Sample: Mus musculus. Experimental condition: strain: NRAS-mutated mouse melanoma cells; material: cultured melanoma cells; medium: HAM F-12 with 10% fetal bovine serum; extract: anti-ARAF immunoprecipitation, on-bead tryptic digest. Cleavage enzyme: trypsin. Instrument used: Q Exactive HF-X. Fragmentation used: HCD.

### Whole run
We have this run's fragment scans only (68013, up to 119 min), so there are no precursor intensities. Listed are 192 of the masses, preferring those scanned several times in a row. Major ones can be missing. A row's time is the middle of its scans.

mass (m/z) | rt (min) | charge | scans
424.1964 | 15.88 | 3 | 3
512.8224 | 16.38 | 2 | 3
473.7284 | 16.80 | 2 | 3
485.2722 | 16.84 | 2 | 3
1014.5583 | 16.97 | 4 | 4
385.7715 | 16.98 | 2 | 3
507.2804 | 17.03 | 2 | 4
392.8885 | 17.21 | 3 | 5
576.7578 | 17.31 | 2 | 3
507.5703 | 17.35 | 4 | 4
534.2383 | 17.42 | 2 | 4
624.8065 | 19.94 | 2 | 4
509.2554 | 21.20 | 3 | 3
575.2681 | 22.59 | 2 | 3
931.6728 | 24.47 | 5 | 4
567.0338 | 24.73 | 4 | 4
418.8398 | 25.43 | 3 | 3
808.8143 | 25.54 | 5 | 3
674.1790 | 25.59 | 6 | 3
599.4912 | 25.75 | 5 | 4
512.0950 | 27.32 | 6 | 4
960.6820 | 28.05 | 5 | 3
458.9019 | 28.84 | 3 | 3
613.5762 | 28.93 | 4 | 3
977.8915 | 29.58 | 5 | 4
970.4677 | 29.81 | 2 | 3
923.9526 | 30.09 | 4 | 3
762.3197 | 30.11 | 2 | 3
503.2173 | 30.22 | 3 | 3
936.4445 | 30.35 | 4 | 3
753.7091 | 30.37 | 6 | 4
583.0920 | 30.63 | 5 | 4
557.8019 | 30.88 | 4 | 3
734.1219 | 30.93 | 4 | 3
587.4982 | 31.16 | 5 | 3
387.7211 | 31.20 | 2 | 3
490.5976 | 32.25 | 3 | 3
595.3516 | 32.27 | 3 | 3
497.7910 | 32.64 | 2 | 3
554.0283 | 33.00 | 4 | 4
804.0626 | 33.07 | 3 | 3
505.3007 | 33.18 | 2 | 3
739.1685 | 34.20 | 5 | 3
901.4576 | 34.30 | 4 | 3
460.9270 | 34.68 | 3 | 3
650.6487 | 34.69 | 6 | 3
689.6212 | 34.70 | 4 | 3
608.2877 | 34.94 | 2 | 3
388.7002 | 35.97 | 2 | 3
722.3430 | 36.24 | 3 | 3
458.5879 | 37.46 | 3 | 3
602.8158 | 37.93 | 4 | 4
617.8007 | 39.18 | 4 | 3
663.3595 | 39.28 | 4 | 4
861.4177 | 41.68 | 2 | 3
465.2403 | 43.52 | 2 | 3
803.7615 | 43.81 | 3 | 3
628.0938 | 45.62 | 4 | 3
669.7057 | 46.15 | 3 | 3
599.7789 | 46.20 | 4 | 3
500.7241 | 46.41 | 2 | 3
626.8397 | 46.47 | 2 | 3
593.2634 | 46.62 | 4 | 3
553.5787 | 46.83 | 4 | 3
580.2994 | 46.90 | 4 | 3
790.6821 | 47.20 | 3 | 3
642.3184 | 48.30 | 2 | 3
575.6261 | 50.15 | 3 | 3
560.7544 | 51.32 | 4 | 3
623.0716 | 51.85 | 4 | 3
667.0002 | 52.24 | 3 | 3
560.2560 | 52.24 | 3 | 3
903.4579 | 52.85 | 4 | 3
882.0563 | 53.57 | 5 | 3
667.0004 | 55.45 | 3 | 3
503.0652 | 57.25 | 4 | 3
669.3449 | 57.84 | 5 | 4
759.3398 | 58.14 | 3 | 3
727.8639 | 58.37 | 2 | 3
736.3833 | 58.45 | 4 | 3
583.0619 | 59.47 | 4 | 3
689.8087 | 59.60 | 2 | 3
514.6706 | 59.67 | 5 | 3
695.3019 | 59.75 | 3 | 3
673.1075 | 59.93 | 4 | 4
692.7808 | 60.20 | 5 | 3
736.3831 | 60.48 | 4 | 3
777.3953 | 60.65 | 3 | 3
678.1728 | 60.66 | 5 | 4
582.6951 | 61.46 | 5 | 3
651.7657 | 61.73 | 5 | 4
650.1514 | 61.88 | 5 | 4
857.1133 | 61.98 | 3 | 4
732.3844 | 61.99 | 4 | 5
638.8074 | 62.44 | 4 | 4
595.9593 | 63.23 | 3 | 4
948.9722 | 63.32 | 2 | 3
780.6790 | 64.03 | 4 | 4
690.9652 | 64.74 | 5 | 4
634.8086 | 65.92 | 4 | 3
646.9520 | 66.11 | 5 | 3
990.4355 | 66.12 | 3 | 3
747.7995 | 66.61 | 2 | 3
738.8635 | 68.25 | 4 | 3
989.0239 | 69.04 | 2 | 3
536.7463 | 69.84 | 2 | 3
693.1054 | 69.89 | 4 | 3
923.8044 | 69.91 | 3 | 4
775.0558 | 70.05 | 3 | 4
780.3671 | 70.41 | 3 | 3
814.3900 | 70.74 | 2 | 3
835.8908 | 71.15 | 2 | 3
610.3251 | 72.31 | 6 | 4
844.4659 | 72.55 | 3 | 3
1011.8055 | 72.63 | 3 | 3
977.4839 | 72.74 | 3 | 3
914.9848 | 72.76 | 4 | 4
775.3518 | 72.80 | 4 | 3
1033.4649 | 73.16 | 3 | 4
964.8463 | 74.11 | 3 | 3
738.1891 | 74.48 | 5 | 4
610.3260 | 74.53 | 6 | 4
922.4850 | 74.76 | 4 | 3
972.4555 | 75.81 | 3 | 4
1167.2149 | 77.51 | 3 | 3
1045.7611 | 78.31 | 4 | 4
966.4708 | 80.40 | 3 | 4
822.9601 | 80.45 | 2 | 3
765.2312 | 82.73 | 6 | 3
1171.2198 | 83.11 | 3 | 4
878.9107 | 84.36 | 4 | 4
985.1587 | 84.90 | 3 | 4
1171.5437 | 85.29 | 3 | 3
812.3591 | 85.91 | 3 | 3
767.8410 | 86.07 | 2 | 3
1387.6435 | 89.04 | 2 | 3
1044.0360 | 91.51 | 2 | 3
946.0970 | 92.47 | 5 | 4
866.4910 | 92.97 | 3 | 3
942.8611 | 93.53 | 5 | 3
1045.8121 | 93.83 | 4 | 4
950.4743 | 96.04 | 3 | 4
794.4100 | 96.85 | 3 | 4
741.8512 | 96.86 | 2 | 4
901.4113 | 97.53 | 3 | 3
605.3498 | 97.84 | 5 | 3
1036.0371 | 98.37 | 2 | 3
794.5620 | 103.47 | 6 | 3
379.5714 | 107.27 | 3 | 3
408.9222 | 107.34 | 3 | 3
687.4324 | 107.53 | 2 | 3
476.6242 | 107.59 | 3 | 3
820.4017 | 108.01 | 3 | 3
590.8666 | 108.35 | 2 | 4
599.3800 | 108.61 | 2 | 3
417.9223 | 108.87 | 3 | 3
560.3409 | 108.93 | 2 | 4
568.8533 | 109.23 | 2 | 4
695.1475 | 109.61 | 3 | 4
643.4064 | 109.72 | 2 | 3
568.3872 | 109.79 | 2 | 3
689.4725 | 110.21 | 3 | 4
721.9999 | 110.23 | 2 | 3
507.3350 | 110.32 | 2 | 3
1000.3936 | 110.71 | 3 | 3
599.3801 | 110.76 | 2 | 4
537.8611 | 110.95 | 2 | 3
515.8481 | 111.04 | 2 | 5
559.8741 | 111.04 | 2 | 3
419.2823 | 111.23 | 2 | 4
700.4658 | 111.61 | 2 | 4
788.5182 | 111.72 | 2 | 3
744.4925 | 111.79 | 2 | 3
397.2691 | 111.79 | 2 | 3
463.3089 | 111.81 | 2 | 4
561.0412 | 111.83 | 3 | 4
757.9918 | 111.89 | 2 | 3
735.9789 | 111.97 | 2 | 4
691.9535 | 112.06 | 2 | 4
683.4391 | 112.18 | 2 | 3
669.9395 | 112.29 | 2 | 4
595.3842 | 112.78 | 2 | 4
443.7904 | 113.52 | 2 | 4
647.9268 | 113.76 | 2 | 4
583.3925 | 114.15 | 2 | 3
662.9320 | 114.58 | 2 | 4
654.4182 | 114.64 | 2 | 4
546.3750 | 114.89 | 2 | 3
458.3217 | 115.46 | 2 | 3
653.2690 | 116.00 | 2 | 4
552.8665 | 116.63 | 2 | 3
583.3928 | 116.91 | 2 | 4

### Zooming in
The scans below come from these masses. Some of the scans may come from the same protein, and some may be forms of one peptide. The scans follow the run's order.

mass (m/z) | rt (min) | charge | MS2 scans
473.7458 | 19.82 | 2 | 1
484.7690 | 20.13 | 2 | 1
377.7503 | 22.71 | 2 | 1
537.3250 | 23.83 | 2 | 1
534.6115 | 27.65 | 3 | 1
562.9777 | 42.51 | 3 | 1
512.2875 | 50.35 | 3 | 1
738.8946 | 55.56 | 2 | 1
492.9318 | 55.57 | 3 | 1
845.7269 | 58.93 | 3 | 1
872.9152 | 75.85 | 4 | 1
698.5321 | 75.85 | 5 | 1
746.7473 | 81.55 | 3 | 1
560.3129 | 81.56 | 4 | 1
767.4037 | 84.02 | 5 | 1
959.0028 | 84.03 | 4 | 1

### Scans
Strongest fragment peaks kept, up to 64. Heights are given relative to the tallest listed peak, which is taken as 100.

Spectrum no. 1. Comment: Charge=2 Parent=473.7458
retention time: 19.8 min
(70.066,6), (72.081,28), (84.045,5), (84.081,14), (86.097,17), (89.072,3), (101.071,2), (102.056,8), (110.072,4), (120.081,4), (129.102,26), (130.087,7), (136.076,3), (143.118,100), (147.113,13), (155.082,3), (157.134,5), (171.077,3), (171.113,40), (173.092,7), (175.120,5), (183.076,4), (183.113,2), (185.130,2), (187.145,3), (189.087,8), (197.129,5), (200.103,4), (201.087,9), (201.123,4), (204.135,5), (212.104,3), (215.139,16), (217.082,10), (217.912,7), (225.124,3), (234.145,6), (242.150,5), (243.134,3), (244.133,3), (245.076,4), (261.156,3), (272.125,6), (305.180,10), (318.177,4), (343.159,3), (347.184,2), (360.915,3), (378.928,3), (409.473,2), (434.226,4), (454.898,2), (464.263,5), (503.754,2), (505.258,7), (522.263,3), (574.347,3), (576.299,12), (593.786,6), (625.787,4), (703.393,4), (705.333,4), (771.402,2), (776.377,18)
Match: AVAEAAEASK
Confidence in the match: firm, 99%
From: Cytoplasmic 60S subunit biogenesis factor ZNF622 (Znf622, Q91VY9)
Explained peaks:
V immonium: 72.081
E-H2O immonium: 84.045
K-NH3 immonium: 84.081
E immonium: 102.056
y1-H2O+: 129.102
y1-NH3+: 130.087
a2+: 143.118
y1+: 147.113
b2+: 171.113
internal AE-CO: 173.092
internal AE-H2O: 183.076
internal AE: 201.087
y2+: 234.145
b3+: 242.150
internal AEA: 272.125
y3+: 305.180
internal AEAA: 343.159
y4+: 434.226
y5+: 505.258
y6+: 576.299
y7+: 705.333
y8+: 776.377

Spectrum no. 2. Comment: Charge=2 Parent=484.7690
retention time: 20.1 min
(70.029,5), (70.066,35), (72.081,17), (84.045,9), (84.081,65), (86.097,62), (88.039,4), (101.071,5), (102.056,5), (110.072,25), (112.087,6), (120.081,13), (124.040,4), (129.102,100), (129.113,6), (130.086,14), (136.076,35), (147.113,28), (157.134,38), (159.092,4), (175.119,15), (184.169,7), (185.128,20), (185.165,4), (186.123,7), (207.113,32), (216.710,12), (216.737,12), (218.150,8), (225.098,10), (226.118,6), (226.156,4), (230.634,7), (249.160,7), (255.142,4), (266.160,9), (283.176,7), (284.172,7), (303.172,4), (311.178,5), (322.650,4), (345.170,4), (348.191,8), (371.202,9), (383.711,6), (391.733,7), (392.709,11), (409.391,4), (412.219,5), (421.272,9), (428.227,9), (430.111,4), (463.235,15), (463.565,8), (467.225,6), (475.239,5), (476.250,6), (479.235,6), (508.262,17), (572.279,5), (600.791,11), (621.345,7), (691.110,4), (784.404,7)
Match: LAYLHSHK
Confidence in the match: firm, 99%
From: Ras GTPase-activating-like protein IQGAP1 (Iqgap1, Q9JKF1)
Explained peaks:
K-NH3 immonium: 84.081
L/I immonium: 86.097
H immonium: 110.072
y1-H2O+: 129.102
y1-NH3+: 130.086
Y immonium: 136.076
y1+: 147.113
a2+: 157.134
b2+: 185.128
y2-H2O+: 266.160
y2+: 284.172
y5++: 311.178
b3+: 348.191
y3+: 371.202
y6++: 392.709
y7++: 428.227
internal LHSH: 475.239
p-NH3++: 476.250
y4+: 508.262
y5+: 621.345
y6+: 784.404

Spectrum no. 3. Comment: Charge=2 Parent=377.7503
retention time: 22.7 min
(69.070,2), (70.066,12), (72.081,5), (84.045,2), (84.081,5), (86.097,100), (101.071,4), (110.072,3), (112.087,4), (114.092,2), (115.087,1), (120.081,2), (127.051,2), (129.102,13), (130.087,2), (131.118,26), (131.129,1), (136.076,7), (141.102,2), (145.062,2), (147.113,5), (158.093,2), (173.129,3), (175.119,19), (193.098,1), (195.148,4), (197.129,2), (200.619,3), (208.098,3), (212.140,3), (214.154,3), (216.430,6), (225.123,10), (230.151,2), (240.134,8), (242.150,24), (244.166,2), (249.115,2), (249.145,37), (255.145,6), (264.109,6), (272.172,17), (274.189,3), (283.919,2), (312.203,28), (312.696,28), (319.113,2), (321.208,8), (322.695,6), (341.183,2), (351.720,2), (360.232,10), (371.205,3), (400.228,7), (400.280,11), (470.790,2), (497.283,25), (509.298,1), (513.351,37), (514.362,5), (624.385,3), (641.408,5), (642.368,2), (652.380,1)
Match: LGAIPKR
Confidence in the match: speculative, 25%
Other contenders: LGAKPLR (speculative, 5%)
More than one peptide fits the precursor and some of the fragments.
From: Sacsin (Sacs, Q9JLC8), if the peptide is right
Explained peaks for the first candidate:
P immonium: 70.066
K-NH3 immonium: 84.081
L/I immonium: 86.097
R-NH3 immonium: 112.087
y1-NH3+: 158.093
y1+: 175.119
a3+: 214.154
b3+: 242.150
y6-NH3++: 312.696
y6++: 321.208
y4+: 513.351
y6-NH3+: 624.385
y6+: 641.408

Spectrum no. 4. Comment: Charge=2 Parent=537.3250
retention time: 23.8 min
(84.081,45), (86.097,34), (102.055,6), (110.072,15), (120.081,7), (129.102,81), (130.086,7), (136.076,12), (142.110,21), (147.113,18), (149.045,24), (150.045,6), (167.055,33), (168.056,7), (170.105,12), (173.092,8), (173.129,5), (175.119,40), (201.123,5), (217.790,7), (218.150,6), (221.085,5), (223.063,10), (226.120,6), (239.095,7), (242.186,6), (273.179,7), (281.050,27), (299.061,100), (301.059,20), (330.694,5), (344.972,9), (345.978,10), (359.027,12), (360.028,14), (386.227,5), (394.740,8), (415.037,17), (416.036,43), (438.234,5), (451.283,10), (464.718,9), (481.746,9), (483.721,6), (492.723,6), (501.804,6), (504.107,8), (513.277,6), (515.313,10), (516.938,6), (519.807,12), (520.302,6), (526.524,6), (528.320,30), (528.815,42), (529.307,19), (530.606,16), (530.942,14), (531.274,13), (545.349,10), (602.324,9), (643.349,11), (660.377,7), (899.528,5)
Match: no peptide assigned

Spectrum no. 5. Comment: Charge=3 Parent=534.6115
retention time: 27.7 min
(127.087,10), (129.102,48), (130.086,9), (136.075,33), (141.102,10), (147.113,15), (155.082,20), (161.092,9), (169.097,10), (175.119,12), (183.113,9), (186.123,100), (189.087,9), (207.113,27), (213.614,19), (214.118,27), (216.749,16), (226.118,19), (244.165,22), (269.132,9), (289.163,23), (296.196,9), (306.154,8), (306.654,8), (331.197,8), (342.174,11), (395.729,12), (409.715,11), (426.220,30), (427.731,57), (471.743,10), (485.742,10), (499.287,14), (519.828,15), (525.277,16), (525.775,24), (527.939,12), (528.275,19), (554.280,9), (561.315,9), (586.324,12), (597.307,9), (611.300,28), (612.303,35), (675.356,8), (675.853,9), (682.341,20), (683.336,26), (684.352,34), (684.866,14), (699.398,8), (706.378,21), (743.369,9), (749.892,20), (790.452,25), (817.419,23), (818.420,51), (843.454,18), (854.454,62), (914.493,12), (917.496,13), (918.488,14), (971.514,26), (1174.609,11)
Match: AYQDRLAYLHSHK
Confidence in the match: good, 90%
From: Ras GTPase-activating-like protein IQGAP1 (Iqgap1, Q9JKF1)
Explained peaks:
y1-H2O+: 129.102
y1-NH3+: 130.086
Y immonium: 136.075
y1+: 147.113
a2+: 207.113
b7++: 409.715
y11-H2O++: 675.356
y11-NH3++: 675.853
y11++: 684.352
b7+: 818.420

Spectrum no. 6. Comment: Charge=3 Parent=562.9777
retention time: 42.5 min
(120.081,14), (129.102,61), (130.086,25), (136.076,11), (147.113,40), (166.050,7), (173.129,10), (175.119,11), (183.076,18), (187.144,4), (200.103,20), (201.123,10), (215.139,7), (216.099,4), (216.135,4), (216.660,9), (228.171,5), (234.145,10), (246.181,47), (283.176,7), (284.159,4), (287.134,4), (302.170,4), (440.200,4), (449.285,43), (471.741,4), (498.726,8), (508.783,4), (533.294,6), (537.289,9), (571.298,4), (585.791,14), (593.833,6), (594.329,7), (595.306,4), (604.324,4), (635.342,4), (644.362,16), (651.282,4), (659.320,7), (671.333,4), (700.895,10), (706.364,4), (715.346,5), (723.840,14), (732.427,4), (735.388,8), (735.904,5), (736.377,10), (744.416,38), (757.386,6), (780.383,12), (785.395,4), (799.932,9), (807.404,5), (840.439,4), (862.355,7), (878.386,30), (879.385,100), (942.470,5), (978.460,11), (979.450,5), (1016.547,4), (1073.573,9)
Match: AQSLTLGHFKEQLSK
Confidence in the match: firm, 99%
From: Axin-2 (Axin2, O88566)
Explained peaks:
F immonium: 120.081
y1-H2O+: 129.102
y1-NH3+: 130.086
y1+: 147.113
b2-NH3+: 183.076
b2+: 200.103
y2-H2O+: 216.135
y2+: 234.145
internal SLT-H2O: 284.159
b3+: 287.134
internal SLT: 302.170
y8++: 508.783
b10-H2O++: 533.294
y9++: 537.289
y10++: 593.833
y5+: 604.324
y11-H2O++: 635.342
y11++: 644.362
y12++: 700.895
y6+: 732.427
y13-NH3++: 735.904
y13++: 744.416
y14-NH3++: 799.932
y8+: 1016.547
y9+: 1073.573

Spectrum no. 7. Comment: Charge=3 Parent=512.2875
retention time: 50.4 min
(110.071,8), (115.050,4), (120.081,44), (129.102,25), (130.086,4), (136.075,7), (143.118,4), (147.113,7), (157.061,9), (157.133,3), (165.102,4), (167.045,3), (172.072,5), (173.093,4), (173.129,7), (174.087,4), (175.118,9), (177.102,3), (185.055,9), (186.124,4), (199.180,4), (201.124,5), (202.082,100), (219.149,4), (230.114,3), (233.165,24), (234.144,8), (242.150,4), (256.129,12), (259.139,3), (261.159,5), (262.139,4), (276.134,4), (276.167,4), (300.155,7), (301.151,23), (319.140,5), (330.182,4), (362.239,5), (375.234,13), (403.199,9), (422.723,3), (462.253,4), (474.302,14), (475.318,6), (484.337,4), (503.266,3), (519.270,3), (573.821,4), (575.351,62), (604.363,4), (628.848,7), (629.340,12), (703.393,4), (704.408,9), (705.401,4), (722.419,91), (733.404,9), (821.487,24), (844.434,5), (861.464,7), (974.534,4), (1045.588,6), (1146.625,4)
Match: LFQTALQEEIKSK
Confidence in the match: firm, 99%
From: Ras GTPase-activating-like protein IQGAP1 (Iqgap1, Q9JKF1)
Explained peaks:
F immonium: 120.081
y1-H2O+: 129.102
y1-NH3+: 130.086
y1+: 147.113
a2+: 233.165
y2+: 234.144
b2+: 261.159
y3+: 362.239
y7-NH3++: 422.723
y4+: 475.318
y10++: 573.821
y5+: 604.363
y11-H2O++: 628.848
y11-NH3++: 629.340
y6+: 733.404
y7-NH3+: 844.434
y7+: 861.464
y8+: 974.534
y9+: 1045.588
y10+: 1146.625
Further peaks fit a co-eluting peptide: SNVFTVVTR, 2+, precursor 511.79. Ions: y1+ 175.118, b2+ 202.082, y2+ 276.167, b3+ 301.151, y3+ 375.234, y4+ 474.302, y5+ 575.351, y6+ 722.419, y7+ 821.487

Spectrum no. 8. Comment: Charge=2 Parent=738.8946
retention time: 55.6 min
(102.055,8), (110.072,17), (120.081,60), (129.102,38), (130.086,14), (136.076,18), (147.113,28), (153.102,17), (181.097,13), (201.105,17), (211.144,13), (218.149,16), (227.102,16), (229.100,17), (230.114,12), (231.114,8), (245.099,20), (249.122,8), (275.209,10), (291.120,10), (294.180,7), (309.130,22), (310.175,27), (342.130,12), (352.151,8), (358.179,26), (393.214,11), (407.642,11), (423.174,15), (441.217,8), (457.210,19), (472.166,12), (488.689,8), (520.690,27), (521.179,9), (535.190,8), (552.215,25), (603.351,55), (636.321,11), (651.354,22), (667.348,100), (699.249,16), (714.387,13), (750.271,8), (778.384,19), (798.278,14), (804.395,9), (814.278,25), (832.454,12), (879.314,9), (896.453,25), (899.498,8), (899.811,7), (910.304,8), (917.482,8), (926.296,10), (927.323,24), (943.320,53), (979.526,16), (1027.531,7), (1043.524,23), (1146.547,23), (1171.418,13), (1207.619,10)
Match: NRYQELINDIAK
Confidence in the match: good, 90%
From: Ras GTPase-activating-like protein IQGAP1 (Iqgap1, Q9JKF1)
Explained peaks:
E immonium: 102.055
y1-H2O+: 129.102
y1-NH3+: 130.086
Y immonium: 136.076
y1+: 147.113
y2+: 218.149
b6+: 804.395
b7+: 917.482
b9+: 1146.547

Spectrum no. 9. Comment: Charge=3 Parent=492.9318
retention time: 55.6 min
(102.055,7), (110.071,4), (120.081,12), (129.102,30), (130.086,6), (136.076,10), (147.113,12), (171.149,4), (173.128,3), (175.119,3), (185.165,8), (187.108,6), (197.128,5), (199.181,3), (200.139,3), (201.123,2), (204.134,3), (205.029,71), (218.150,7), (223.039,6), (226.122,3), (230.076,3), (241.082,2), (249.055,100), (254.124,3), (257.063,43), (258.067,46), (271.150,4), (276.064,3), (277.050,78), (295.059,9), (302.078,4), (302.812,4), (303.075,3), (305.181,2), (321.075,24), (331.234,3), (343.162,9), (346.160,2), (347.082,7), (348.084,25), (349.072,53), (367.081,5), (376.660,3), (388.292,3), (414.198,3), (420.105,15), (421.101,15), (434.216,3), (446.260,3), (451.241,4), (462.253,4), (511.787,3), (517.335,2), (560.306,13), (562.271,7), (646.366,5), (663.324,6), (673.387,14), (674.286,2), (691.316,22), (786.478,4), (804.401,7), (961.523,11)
Same neutral mass as scan 8, in a different charge state and at about the same time. Recurring here: that scan's b6+, y1+ and y2+.
Match: NRYQELINDIAK
Confidence in the match: firm, 99%
From: Ras GTPase-activating-like protein IQGAP1 (Iqgap1, Q9JKF1)
Explained peaks:
E immonium: 102.055
y1-H2O+: 129.102
y1-NH3+: 130.086
Y immonium: 136.076
y1+: 147.113
y2-H2O+: 200.139
y2-NH3+: 201.123
y2+: 218.150
b2-NH3+: 254.124
b2+: 271.150
y3+: 331.234
b5++: 346.160
b3+: 434.216
y4+: 446.260
y5+: 560.306
b4+: 562.271
a5+: 663.324
y6+: 673.387
b5-NH3+: 674.286
b5+: 691.316
y7+: 786.478
b6+: 804.401

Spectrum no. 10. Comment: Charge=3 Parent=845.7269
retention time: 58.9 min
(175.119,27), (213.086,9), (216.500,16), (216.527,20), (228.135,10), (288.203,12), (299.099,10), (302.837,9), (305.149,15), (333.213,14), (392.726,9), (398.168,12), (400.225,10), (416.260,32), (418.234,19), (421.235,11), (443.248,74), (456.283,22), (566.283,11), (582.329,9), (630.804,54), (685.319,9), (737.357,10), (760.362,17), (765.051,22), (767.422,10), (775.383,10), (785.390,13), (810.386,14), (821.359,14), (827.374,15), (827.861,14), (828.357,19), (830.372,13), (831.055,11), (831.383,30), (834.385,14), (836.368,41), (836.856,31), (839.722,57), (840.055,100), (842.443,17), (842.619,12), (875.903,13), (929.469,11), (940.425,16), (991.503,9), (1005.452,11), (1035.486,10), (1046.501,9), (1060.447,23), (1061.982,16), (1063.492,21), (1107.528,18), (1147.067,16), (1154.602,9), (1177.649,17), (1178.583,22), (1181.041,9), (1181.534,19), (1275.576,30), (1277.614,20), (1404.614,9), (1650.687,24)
Match: QERLEEMFPDEMDTPRDVAAR
Confidence in the match: firm, 99%
From: Pre-rRNA-processing protein TSR1 homolog (Tsr1, Q5SWD9)
Explained peaks:
y1+: 175.119
internal PD: 213.086
y7++: 392.726
y4+: 416.260
y8++: 443.248
y10++: 566.283
y11++: 630.804
y7-NH3+: 767.422
b6+: 785.390
y14++: 810.386
p-H2O+++: 839.722
p-NH3+++: 840.055
y15++: 875.903
y16++: 940.425
b17++: 1060.447
b8+: 1063.492
b20++: 1181.041
b20++ isotope: 1181.534
b10+: 1275.576
b11+: 1404.614
b13+: 1650.687

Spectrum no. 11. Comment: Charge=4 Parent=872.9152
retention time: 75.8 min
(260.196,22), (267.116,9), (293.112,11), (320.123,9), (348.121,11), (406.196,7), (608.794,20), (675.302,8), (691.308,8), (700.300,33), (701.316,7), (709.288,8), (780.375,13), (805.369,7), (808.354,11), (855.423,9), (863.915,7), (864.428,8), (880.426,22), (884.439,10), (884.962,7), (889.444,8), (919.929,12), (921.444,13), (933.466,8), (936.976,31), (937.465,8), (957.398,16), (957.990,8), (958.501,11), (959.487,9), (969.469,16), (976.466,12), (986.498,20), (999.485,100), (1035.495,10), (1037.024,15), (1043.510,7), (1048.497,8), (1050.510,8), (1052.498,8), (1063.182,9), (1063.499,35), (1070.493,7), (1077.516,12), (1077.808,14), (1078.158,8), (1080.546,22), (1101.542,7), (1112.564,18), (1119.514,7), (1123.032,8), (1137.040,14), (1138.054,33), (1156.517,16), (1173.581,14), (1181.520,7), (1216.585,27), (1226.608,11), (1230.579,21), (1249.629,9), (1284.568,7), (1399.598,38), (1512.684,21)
Match: TSNPYHHDQLDRIFNVMGFPADKDWEDIK
Confidence in the match: good, 90%
From: Cyclin-dependent kinase 8 (Cdk8, Q8R3L8)
Explained peaks:
y2+: 260.196
y10+++: 406.196
y10++: 608.794
b6+: 700.300
b13-H2O++: 780.375
y6+: 805.369
b15++: 919.929
y7+: 933.466
b16++: 969.469
y8+: 1048.497
b18++: 1063.499
y9-H2O+: 1101.542
y9+: 1119.514
b19++: 1137.040
y10+: 1216.585

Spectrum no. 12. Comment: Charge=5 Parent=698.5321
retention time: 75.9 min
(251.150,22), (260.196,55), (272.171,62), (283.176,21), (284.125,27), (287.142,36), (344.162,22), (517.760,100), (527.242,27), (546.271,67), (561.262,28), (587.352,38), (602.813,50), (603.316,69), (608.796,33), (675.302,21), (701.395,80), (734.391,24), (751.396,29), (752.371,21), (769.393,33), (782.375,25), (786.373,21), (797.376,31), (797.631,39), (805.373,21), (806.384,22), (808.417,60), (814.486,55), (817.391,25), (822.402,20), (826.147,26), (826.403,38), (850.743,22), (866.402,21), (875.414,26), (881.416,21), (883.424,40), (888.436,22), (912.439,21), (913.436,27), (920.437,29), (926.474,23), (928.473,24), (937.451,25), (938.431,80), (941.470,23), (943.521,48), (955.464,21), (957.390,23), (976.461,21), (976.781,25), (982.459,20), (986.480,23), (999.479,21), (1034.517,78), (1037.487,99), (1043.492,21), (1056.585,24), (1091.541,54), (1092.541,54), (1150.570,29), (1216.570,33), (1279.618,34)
The same neutral mass as scan 11, in a different charge state and at about the same time. Shared peaks include that scan's y2+, y6+, y10+ and y10++.
Match: TSNPYHHDQLDRIFNVMGFPADKDWEDIK
Confidence in the match: tentative, 60%
From: Cyclin-dependent kinase 8 (Cdk8, Q8R3L8), if the peptide is right
Explained peaks:
y2+: 260.196
y10++: 608.796
y6+: 805.373
y14-NH3++: 817.391
y10+: 1216.570

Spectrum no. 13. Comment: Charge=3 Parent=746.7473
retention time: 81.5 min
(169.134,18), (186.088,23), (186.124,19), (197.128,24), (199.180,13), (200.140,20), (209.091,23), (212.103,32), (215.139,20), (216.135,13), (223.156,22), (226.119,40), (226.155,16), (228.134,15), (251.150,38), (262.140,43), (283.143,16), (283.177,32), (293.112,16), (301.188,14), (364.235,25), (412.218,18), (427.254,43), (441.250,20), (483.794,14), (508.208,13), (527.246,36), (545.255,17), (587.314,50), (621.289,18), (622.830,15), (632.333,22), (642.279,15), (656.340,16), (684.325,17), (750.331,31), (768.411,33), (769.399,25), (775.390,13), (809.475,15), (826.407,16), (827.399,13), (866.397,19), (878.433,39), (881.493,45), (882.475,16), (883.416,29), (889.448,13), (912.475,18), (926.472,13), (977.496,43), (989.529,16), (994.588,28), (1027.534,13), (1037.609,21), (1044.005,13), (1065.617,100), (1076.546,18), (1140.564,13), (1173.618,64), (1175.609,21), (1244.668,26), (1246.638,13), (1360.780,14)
Match: GQNALRQILAPVVKEIMDDK
Confidence in the match: firm, 99%
From: Ras GTPase-activating-like protein IQGAP1 (Iqgap1, Q9JKF1)
Explained peaks:
internal PV-CO: 169.134
b2+: 186.088
internal PV: 197.128
y2+: 262.140
b8++: 441.250
y4+: 508.208
y10++: 587.314
y5+: 621.289
y11++: 622.830
y6+: 750.331
b7+: 768.411
b15++: 809.475
y7+: 878.433
b8+: 881.493
y8+: 977.496
b9+: 994.588
b10+: 1065.617
y10+: 1173.618
y11+: 1244.668

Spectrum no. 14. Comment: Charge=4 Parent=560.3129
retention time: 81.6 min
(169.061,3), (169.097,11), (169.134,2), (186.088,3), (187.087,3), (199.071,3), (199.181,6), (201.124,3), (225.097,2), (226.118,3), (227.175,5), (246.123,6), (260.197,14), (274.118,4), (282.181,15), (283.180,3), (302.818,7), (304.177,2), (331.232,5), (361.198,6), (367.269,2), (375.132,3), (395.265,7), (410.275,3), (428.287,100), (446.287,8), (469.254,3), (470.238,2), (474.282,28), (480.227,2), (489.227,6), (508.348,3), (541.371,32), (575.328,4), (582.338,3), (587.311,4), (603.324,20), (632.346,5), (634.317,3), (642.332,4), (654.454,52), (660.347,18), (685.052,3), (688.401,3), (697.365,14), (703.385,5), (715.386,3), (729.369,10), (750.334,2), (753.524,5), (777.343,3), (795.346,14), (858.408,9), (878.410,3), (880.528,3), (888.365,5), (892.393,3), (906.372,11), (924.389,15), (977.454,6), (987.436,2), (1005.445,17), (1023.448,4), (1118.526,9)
Same neutral mass as scan 13, in a different charge state and at about the same time. Recurring here: that scan's b2+, y6+ and y10++.
Match: GQNALRQILAPVVKEIMDDK
Confidence in the match: tentative, 60%
From: Ras GTPase-activating-like protein IQGAP1 (Iqgap1, Q9JKF1), if the peptide is right
Explained peaks:
b2-NH3+: 169.061
b2+: 186.088
y10++: 587.311
y18+++: 685.052
y6+: 750.334

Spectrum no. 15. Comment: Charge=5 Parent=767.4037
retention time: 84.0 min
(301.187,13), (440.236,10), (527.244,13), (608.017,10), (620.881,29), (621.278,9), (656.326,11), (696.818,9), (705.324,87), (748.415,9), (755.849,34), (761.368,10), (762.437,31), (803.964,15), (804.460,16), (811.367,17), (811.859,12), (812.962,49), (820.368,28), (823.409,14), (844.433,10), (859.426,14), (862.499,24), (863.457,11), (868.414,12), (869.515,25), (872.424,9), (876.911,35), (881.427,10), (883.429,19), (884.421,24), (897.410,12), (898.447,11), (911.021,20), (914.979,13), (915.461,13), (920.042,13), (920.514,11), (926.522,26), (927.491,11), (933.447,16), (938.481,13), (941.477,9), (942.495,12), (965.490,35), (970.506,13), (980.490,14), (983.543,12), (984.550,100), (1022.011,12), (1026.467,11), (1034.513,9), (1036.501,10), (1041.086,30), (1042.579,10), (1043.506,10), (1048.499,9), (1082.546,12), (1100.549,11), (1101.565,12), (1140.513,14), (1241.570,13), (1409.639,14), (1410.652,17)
Match: RLIVDVIRFQPGETLTEILETPATNEQEAEHQR
Confidence in the match: good, 90%
From: Ras GTPase-activating-like protein IQGAP1 (Iqgap1, Q9JKF1)
Explained peaks:
y3+: 440.236
b10++: 620.881
y10++: 621.278
y12-NH3++: 696.818
y12++: 705.324
y13++: 755.849
b13++: 762.437
b14-H2O++: 803.964
b14-H2O++ isotope: 804.460
y14-H2O++: 811.367
y14-NH3++: 811.859
b14++: 812.962
y14++: 820.368
y15++: 876.911
y7+: 897.410
b16-H2O++: 911.021
y16++: 933.447
b17++: 984.550
y8+: 1026.467
b18++: 1041.086
y18++: 1048.499
y9+: 1140.513
y12+: 1409.639
y12+ isotope: 1410.652

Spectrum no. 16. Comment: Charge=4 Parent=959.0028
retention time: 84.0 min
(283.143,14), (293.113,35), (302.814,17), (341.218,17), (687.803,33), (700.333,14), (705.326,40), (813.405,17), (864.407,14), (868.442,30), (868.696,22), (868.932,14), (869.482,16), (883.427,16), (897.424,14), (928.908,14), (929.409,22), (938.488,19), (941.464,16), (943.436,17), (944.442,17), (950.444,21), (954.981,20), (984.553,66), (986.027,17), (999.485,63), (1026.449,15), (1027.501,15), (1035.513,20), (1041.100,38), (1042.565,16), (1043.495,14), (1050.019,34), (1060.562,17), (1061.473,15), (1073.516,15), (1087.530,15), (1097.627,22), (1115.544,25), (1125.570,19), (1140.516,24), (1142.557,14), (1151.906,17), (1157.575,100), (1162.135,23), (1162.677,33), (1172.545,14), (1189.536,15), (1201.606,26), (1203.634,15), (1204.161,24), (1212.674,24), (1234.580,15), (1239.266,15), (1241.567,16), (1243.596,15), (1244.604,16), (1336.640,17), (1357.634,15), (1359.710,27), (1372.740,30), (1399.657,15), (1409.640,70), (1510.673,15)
The same neutral mass as scan 15, in a different charge state and at about the same time. Recurring here: that scan's b17++, b18++, y7+, y8+, y9+, y12+ and y12++.
Match: RLIVDVIRFQPGETLTEILETPATNEQEAEHQR
Confidence in the match: good, 90%
From: Ras GTPase-activating-like protein IQGAP1 (Iqgap1, Q9JKF1)
Explained peaks:
y12++: 705.326
y7+: 897.424
b17++: 984.553
y8+: 1026.449
b18++: 1041.100
b19++: 1097.627
y9+: 1140.516
b20++: 1162.135
b21-NH3++: 1204.161
b21++: 1212.674
y10+: 1241.567
y12+: 1409.640
y13+: 1510.673

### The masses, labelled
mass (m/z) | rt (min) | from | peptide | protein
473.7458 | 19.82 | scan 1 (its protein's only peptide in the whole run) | AVAEAAEASK | Znf622 (rests on one peptide)
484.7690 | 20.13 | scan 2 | LAYLHSHK | Iqgap1
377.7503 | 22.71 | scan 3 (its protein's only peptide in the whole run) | LGAIPKR (only a guess) | Sacs, if the peptide is right (rests on one peptide)
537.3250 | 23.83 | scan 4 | unknown | -
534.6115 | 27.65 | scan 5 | AYQDRLAYLHSHK | Iqgap1
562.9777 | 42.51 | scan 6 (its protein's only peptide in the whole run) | AQSLTLGHFKEQLSK | Axin2 (rests on one peptide)
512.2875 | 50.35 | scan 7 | LFQTALQEEIKSK | Iqgap1
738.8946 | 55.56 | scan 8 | NRYQELINDIAK | Iqgap1
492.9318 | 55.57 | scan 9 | NRYQELINDIAK | Iqgap1
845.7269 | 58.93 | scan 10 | QERLEEMFPDEMDTPRDVAAR | Tsr1
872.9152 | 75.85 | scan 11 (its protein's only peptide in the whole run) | TSNPYHHDQLDRIFNVMGFPADKDWEDIK | Cdk8 (rests on one peptide)
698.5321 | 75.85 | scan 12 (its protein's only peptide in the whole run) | TSNPYHHDQLDRIFNVMGFPADKDWEDIK (uncertain) | Cdk8, if the peptide is right (rests on one peptide)
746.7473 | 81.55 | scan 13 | GQNALRQILAPVVKEIMDDK | Iqgap1
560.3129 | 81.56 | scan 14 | GQNALRQILAPVVKEIMDDK (uncertain) | Iqgap1, if the peptide is right
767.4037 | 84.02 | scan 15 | RLIVDVIRFQPGETLTEILETPATNEQEAEHQR | Iqgap1
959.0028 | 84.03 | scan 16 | RLIVDVIRFQPGETLTEILETPATNEQEAEHQR | Iqgap1

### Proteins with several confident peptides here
- Scans 2, 5, 7, 8, 9, 13, 15 and 16: 6 peptides of Ras GTPase-activating-like protein IQGAP1 (Iqgap1, Q9JKF1). These scans cover residues 794-806, 1025-1037, 1064-1083, 1390-1422 and 1476-1487 of its 1657 residues. Scan 14 may belong here too.